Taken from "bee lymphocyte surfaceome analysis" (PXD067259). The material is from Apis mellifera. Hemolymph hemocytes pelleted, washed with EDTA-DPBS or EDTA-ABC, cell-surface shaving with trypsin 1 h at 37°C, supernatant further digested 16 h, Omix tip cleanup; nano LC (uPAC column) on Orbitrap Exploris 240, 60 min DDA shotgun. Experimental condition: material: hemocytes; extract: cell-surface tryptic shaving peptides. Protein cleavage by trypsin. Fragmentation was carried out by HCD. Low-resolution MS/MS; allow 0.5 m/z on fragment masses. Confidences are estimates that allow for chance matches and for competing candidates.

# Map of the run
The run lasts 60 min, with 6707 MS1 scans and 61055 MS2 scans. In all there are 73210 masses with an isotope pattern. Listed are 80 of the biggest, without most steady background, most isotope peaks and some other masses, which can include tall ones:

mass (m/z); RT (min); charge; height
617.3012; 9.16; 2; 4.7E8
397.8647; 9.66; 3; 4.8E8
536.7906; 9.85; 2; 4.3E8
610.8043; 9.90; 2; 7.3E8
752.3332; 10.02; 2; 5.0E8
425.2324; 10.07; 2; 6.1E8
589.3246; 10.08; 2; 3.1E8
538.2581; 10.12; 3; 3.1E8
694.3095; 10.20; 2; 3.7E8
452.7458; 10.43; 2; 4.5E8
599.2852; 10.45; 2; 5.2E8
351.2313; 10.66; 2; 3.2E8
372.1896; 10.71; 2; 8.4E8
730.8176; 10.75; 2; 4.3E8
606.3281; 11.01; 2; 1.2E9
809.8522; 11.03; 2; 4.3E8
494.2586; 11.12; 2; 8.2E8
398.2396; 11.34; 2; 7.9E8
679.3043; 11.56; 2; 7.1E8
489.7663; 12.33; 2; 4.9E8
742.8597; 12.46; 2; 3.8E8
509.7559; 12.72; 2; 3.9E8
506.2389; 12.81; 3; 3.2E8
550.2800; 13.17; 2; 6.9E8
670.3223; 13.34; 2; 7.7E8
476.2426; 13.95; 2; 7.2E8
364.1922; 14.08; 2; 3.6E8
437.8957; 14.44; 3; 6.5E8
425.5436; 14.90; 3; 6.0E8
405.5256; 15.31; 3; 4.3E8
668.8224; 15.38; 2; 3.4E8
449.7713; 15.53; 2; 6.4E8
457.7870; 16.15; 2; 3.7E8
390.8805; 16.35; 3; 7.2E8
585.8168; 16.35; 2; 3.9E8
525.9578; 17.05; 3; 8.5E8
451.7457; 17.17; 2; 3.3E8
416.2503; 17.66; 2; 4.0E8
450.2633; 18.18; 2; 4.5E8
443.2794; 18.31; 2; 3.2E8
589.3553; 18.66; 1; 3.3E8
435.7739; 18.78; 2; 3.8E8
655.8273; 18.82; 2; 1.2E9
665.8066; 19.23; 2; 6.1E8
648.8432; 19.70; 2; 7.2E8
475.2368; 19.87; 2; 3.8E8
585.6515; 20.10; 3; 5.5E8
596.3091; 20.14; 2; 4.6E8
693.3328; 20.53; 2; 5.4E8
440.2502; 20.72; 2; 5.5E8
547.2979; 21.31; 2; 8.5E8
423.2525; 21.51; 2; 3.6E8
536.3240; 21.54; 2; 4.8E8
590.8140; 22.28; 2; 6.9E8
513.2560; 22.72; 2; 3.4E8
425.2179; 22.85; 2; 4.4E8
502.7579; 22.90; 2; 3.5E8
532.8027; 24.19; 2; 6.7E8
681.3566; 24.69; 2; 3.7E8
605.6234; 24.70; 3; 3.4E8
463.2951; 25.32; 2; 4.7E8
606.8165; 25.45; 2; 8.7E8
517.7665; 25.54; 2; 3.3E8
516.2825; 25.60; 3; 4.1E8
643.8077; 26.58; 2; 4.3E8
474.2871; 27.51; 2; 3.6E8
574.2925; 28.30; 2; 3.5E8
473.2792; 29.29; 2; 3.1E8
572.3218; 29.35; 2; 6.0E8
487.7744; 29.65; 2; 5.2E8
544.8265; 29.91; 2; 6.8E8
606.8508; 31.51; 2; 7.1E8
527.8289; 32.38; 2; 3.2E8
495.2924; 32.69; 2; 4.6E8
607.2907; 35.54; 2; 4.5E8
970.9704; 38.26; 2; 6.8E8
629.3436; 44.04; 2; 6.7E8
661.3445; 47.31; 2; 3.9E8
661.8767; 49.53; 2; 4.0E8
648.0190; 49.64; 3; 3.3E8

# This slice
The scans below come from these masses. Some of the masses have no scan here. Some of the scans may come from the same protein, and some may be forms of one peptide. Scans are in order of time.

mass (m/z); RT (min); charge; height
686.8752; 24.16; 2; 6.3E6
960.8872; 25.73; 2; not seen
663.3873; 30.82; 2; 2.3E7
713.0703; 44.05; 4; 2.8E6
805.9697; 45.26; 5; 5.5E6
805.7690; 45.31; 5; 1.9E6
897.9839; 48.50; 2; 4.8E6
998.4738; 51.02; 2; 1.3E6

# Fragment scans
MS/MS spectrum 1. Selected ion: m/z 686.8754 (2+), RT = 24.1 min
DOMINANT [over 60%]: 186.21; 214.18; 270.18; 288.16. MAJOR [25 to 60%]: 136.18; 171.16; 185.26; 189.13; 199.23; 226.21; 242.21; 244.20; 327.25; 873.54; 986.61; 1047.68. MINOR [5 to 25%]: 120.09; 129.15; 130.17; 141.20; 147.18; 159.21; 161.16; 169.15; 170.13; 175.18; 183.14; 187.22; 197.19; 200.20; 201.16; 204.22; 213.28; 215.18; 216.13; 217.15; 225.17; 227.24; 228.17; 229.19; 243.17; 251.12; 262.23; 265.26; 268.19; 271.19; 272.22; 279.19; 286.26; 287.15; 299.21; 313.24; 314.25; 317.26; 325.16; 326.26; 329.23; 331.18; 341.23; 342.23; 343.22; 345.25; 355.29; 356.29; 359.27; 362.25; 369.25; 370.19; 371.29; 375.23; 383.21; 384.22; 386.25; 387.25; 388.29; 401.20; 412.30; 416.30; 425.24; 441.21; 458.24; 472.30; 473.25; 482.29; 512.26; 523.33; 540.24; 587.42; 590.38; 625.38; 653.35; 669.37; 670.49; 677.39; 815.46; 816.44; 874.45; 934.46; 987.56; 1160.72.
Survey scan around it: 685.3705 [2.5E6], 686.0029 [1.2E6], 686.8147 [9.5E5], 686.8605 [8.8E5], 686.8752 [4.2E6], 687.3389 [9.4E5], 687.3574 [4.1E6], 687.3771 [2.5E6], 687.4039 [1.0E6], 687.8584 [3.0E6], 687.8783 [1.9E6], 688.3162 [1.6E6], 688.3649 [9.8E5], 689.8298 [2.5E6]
Ranked matches: {"TSVVIGNDGNVLGK": "99%"}
Protein: Beta-ureidopropionase (409250, A0A7M7R3H2)
Fragment matches: y1 = 147.18, y2 = 204.22, y3 = 317.26, y4 = 416.30, y6 = 587.42, y8 = 816.44, y9 = 873.54, y10 = 986.61, b2 = 189.13, b3 = 288.16, b4 = 387.25, y1-H2O = 129.15, y2-H2O = 186.21, y3-H2O = 299.21, b2-H2O = 171.16, b3-H2O = 270.18, b4-H2O = 369.25, b5-H2O = 482.29, a2 = 161.16, a4 = 359.27, a5 = 472.30, y9 isotope = 874.45, y10 isotope = 987.56

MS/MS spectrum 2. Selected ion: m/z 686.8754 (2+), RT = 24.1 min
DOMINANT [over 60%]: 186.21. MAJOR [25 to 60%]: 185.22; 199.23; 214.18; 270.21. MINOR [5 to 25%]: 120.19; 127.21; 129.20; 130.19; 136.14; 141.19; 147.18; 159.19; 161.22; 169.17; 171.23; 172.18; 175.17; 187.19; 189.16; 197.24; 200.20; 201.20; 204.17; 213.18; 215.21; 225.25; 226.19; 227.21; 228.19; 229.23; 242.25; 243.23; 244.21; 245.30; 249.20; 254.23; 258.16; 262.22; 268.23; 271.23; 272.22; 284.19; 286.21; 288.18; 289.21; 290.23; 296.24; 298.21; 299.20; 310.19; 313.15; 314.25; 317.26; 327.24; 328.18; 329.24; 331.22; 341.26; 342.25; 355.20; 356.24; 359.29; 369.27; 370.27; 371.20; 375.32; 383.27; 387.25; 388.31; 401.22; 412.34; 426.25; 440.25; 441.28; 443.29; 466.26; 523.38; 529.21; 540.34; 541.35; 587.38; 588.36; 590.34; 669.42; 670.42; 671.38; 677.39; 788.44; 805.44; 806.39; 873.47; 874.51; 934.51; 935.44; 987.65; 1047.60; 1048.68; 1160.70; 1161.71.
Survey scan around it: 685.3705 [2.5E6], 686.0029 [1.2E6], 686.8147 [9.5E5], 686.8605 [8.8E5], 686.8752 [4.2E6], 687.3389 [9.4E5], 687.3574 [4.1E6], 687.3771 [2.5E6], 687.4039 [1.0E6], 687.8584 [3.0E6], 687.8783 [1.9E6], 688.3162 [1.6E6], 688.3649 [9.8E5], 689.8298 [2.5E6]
The same precursor as scan 1 and at about the same time. The peaks in common include scan 1's b2, b3, b4, y1, y2, y3, y6 and y9.
Ranked matches: {"TSVVIGNDGNVLGK": "90%"}
Protein: Beta-ureidopropionase (409250, A0A7M7R3H2)
Fragment matches: y1 = 147.18, y2 = 204.17, y3 = 317.26, y6 = 587.38, y9 = 873.47, b2 = 189.16, b3 = 288.18, b4 = 387.25, y2-H2O = 186.21, y3-H2O = 299.20, b3-H2O = 270.21, b4-H2O = 369.27, a2 = 161.22, a4 = 359.29, a6 = 529.21

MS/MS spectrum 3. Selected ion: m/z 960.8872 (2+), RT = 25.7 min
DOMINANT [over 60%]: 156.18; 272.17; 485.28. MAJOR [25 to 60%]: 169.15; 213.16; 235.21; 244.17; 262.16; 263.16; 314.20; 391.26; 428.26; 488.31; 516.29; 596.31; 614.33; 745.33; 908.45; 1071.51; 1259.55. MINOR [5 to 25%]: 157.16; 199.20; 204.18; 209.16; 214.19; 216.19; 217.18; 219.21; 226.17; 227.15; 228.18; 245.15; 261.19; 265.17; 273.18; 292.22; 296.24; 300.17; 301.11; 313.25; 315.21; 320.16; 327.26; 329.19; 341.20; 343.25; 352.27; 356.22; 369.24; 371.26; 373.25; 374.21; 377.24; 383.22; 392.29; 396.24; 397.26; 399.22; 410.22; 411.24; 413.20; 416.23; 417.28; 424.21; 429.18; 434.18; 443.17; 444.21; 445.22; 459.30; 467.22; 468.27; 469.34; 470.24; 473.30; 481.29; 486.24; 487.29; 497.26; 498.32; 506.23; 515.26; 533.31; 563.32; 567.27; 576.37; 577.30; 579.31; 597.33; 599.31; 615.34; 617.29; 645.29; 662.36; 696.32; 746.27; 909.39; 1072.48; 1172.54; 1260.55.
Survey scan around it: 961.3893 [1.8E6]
Ranked matches: {"VGDFNESTYYMEGNTGH": "99%"}
Protein: Beta-ureidopropionase (409250, A0A7M7R3H2)
Fragment matches: y1 = 156.18, y2 = 213.16, y3 = 314.20, y4 = 428.26, y5 = 485.28, y6 = 614.33, y7 = 745.33, y8 = 908.45, y9 = 1071.51, y10 = 1172.54, y11 = 1259.55, b2 = 157.16, b3 = 272.17, b5 = 533.31, b6 = 662.36, y3-H2O = 296.24, y4-H2O = 410.22, y4-NH3 = 411.24, y5-H2O = 467.22, y5-NH3 = 468.27, y6-H2O = 596.31, b5-H2O = 515.26, b5-NH3 = 516.29, b6-NH3 = 645.29, a3 = 244.17, a4 = 391.26, y4 isotope = 429.18, y5 isotope = 486.24, y6 isotope = 615.34, y7 isotope = 746.27, y8 isotope = 909.39, y9 isotope = 1072.48, y11 isotope = 1260.55

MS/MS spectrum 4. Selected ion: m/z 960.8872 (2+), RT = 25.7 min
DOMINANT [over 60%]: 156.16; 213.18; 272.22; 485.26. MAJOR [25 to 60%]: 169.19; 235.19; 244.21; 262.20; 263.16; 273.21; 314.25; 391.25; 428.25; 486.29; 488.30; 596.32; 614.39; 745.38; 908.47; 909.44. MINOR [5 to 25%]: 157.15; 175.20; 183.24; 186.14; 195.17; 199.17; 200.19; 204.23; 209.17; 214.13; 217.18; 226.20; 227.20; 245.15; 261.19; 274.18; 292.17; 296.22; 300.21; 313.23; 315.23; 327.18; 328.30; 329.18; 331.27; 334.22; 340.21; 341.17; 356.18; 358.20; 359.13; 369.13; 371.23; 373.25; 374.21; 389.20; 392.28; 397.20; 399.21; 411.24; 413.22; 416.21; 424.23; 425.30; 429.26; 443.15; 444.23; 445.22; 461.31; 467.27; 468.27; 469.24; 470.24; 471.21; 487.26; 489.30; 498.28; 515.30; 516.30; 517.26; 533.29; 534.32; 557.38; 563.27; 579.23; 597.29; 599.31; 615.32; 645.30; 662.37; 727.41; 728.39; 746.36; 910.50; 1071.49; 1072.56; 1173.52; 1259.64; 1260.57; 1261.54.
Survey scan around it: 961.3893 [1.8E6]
Same precursor as scan 3 and at about the same time. Recurring here: that scan's y3, y4, y5, y6, y7, y8, y9 and y11.
Ranked matches: {"VGDFNESTYYMEGNTGH": "99%"}
Protein: Beta-ureidopropionase (409250, A0A7M7R3H2)
Fragment matches: y1 = 156.16, y2 = 213.18, y3 = 314.25, y4 = 428.25, y5 = 485.26, y6 = 614.39, y7 = 745.38, y8 = 908.47, y9 = 1071.49, y11 = 1259.64, b2 = 157.15, b3 = 272.22, b5 = 533.29, b6 = 662.37, y2-H2O = 195.17, y3-H2O = 296.22, y4-NH3 = 411.24, y5-H2O = 467.27, y5-NH3 = 468.27, y6-H2O = 596.32, y7-H2O = 727.41, y7-NH3 = 728.39, b5-H2O = 515.30, b5-NH3 = 516.30, b6-NH3 = 645.30, a3 = 244.21, a4 = 391.25, y5 isotope = 486.29, y6 isotope = 615.32, y7 isotope = 746.36

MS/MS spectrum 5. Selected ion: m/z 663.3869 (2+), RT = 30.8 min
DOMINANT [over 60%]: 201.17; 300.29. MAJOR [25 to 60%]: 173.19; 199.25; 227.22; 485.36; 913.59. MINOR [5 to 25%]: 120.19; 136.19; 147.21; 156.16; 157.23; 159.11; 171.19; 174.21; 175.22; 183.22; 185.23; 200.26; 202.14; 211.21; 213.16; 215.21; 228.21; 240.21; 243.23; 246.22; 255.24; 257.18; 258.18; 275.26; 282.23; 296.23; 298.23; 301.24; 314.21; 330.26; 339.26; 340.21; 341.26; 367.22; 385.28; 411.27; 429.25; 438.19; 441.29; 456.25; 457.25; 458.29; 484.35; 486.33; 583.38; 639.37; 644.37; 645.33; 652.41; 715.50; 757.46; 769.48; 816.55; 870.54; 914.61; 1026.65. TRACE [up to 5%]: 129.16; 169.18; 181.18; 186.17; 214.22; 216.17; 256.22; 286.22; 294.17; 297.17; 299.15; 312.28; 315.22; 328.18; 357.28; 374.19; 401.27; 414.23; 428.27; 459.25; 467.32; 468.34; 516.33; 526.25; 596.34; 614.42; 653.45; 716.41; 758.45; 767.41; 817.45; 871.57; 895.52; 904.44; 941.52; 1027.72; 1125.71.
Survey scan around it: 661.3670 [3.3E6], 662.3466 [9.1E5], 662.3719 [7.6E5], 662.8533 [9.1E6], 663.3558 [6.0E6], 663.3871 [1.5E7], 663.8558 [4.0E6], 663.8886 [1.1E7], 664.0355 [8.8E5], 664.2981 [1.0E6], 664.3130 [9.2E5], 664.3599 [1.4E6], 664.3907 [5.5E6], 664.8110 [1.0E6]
Ranked matches: {"SIVLPTTEPLQK": "99%"}
Protein: Beta-ureidopropionase (409250, A0A7M7R3H2)
Fragment matches: y1 = 147.21, y2 = 275.26, y4 = 485.36, y5 = 614.42, y6 = 715.50, y7 = 816.55, y8 = 913.59, y8++ = 457.25, y9 = 1026.65, y10 = 1125.71, b2 = 201.17, b3 = 300.29, y1-H2O = 129.16, y2-H2O = 257.18, y2-NH3 = 258.18, y4-H2O = 467.32, y8-H2O = 895.52, b2-H2O = 183.22, b3-H2O = 282.23, a2 = 173.19, a4 = 385.28, y4 isotope = 486.33, y6 isotope = 716.41, y7 isotope = 817.45, y8 isotope = 914.61, y9 isotope = 1027.72

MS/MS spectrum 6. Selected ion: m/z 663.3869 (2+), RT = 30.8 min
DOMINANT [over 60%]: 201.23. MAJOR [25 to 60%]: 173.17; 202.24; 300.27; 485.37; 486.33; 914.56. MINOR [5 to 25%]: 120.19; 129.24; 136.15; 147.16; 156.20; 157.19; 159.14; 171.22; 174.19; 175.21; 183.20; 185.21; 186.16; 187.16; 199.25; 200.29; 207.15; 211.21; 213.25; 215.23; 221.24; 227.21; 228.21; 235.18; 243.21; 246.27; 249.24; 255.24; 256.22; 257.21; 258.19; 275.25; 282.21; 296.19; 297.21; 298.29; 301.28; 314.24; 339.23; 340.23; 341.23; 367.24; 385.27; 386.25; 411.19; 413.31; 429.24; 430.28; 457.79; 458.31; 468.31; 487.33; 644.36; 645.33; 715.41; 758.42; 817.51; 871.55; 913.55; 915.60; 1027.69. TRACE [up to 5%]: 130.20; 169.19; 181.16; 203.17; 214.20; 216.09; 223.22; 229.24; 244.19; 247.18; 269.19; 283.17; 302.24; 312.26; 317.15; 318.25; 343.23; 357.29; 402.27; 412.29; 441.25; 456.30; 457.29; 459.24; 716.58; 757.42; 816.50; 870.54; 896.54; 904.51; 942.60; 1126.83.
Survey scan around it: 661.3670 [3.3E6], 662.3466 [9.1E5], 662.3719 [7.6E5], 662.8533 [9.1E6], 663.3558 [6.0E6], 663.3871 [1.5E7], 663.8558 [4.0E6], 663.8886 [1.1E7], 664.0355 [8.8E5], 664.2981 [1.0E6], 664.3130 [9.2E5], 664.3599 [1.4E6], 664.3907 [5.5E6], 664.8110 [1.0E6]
The same precursor as scan 5 and at about the same time. Shared peaks include that scan's b2, b3, y1, y2, y4, y6, y7 and y8.
Ranked matches: {"SIVLPTTEPLQK": "99%"}
Protein: Beta-ureidopropionase (409250, A0A7M7R3H2)
Fragment matches: y1 = 147.16, y2 = 275.25, y4 = 485.37, y6 = 715.41, y7 = 816.50, y8 = 913.55, b2 = 201.23, b3 = 300.27, b4 = 413.31, y2-H2O = 257.21, y2-NH3 = 258.19, y4-NH3 = 468.31, y8-NH3 = 896.54, b2-H2O = 183.20, b3-H2O = 282.21, a2 = 173.17, a4 = 385.27

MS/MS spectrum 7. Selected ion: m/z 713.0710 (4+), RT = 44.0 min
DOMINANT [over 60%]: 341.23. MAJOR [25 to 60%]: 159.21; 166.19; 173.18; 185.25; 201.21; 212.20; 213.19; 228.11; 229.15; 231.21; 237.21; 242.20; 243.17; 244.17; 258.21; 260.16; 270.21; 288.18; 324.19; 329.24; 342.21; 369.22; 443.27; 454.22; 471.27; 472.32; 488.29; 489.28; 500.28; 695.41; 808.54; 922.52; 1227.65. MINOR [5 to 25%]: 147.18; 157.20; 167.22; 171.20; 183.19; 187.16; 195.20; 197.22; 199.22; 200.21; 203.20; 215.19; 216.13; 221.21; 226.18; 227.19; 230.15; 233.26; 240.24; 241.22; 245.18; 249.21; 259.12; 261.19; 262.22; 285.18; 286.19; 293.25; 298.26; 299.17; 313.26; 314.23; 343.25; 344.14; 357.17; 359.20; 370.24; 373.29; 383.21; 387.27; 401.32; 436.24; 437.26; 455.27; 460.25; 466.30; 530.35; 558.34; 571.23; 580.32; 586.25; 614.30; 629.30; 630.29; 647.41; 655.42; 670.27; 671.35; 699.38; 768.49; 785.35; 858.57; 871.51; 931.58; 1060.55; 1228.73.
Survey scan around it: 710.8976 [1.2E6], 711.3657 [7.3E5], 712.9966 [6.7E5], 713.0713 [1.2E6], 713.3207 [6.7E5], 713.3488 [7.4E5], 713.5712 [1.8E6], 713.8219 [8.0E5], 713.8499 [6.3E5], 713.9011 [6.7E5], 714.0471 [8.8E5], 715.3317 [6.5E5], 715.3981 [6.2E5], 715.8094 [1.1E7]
Ranked matches: {"VGTEIFPNEFTSGDGAPAHHDFGHFY": "90%"}
Protein: Beta-ureidopropionase (409250, A0A7M7R3H2)
Fragment matches: y2 = 329.24, y3 = 466.30, y5 = 670.27, y6 = 785.35, y7 = 922.52, y10 = 1227.65, b2 = 157.20, b3 = 258.21, b4 = 387.27, b5 = 500.28, b6 = 647.41, b3-H2O = 240.24, b8 or y16++ = 858.57, y10 isotope = 1228.73

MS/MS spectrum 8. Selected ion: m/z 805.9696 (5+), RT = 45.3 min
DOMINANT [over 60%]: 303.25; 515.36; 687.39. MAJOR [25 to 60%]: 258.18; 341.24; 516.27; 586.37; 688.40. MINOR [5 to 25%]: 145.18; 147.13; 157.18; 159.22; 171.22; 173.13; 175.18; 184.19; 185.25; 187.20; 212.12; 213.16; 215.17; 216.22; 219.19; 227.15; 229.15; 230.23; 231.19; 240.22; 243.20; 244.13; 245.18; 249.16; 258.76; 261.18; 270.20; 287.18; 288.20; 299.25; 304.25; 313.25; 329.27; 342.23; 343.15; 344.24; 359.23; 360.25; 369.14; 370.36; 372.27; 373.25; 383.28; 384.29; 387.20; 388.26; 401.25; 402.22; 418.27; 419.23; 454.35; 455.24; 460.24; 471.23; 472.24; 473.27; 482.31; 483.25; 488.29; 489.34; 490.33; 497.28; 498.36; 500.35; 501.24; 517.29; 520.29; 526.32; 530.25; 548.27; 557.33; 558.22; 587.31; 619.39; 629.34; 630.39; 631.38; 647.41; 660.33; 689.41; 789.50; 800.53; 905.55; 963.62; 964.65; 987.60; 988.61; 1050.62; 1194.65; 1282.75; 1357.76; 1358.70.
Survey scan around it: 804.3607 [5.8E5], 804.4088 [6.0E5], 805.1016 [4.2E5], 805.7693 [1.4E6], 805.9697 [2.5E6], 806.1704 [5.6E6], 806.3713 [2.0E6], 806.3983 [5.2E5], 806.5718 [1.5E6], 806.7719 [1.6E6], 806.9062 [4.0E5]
Ranked matches: {"VGTEIFPNEFTSGDGAPAHHDFGHFYGSSYITAPDGAR picked at isotope +1": "98%"}
Protein: Beta-ureidopropionase (409250, A0A7M7R3H2)
Fragment matches: y1 = 175.18, y3 = 303.25, y4 = 418.27, y5 = 515.36, y6 = 586.37, y7 = 687.39, y7++ = 344.24, y8 = 800.53, y9 = 963.62, y10 = 1050.62, y12 = 1194.65, y13 = 1357.76, b2 = 157.18, b3 = 258.18, b4 = 387.20, b5 = 500.35, b6 = 647.41, b9 = 987.60, y2-NH3 = 229.15, y5-H2O = 497.28, b3-H2O = 240.22, a4 = 359.23, a6 = 619.39, b5-H2O or y9++ = 482.31, y5 isotope = 516.27, y6 isotope = 587.31, y7 isotope = 688.40, b9 isotope = 988.61, y13 isotope = 1358.70

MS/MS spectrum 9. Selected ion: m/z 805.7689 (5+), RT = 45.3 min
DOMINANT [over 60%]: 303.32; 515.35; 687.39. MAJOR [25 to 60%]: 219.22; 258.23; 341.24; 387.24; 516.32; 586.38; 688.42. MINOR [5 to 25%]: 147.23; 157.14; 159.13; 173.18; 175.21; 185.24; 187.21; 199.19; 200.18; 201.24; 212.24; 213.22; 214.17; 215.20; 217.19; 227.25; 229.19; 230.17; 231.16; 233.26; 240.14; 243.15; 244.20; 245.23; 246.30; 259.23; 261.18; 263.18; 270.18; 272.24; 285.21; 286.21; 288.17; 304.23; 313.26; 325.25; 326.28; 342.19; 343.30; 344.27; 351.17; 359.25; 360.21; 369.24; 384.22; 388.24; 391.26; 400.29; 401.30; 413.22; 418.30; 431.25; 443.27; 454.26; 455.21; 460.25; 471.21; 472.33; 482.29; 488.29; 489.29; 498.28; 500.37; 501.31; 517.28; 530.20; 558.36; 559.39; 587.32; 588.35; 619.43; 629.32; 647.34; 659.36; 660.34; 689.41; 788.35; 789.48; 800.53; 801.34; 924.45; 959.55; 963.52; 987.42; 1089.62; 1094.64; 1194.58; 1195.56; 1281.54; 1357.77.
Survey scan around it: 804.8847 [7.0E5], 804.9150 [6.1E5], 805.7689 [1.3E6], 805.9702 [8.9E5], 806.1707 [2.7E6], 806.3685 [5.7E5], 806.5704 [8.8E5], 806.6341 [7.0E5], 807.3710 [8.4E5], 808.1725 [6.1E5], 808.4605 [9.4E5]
Compared with scan 7, the neutral mass is about 1175.55 Da heavier. The peaks in common include that scan's b2, b3, b4, b5 and b6.
Ranked matches: {"VGTEIFPNEFTSGDGAPAHHDFGHFYGSSYITAPDGAR": "99%"}
Protein: Beta-ureidopropionase (409250, A0A7M7R3H2)
Fragment matches: y1 = 175.21, y3 = 303.32, y4 = 418.30, y5 = 515.35, y6 = 586.38, y7 = 687.39, y8 = 800.53, y9 = 963.52, y12 = 1194.58, y13 = 1357.77, b2 = 157.14, b3 = 258.23, b4 = 387.24, b5 = 500.37, b6 = 647.34, y2-NH3 = 229.19, y3-H2O = 285.21, y4-H2O = 400.29, y5-NH3 = 498.28, b4-H2O = 369.24, a4 = 359.25, a5 = 472.33, a6 = 619.43, a9 = 959.55, y9++ or b5-H2O = 482.29, y5 isotope = 516.32, y6 isotope = 587.32, y7 isotope = 688.42

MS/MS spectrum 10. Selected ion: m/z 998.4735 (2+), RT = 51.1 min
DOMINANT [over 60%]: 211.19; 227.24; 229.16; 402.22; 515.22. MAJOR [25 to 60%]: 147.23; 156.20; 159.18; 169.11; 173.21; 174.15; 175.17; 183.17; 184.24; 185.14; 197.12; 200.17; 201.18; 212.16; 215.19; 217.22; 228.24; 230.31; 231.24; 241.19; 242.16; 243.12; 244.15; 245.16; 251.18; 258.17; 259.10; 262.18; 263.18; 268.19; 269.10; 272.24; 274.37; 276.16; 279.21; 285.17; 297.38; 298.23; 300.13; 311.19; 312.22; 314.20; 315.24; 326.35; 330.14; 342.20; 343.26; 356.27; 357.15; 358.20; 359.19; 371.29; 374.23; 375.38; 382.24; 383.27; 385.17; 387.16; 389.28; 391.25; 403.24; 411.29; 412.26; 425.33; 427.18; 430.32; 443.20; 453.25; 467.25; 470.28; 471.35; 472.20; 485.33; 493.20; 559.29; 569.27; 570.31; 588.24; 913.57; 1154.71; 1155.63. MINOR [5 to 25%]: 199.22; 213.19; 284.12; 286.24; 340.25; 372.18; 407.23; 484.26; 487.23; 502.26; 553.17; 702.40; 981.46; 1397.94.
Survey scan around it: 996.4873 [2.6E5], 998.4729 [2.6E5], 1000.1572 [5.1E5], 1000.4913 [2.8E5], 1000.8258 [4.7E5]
Ranked matches: {"[+42.0106]-MNNLMFDQTLEDILEK": "90%"}
Protein: Beta-ureidopropionase (409250, A0A7M7R3H2)
Fragment matches: y1 = 147.23, y2 = 276.16, y3 = 389.28, y4 = 502.26, b1 = 174.15, b3 = 402.22, b4 = 515.22, y3-H2O = 371.29, y4-NH3 = 485.33, b3-NH3 = 385.17, a3 = 374.23, a4 = 487.23, b3 isotope = 403.24

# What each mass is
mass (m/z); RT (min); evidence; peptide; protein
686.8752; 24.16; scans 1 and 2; TSVVIGNDGNVLGK; Beta-ureidopropionase (A0A7M7R3H2)
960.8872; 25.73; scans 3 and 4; VGDFNESTYYMEGNTGH; Beta-ureidopropionase (A0A7M7R3H2)
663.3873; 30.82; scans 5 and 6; SIVLPTTEPLQK; Beta-ureidopropionase (A0A7M7R3H2)
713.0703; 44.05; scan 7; VGTEIFPNEFTSGDGAPAHHDFGHFY; Beta-ureidopropionase (A0A7M7R3H2)
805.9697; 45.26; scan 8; VGTEIFPNEFTSGDGAPAHHDFGHFYGSSYITAPDGAR picked at isotope +1; Beta-ureidopropionase (A0A7M7R3H2)
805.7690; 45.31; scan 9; VGTEIFPNEFTSGDGAPAHHDFGHFYGSSYITAPDGAR; Beta-ureidopropionase (A0A7M7R3H2)
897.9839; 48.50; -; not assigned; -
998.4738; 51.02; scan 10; [+42.0106]-MNNLMFDQTLEDILEK; Beta-ureidopropionase (A0A7M7R3H2)

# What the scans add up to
- Scans 1, 2, 3, 4, 5, 6, 7, 8, 9 and 10: 6 peptides of Beta-ureidopropionase (409250, A0A7M7R3H2). These scans cover residues 1-16, 78-89, 178-191, 200-216 and 287-324 of its 383 residues.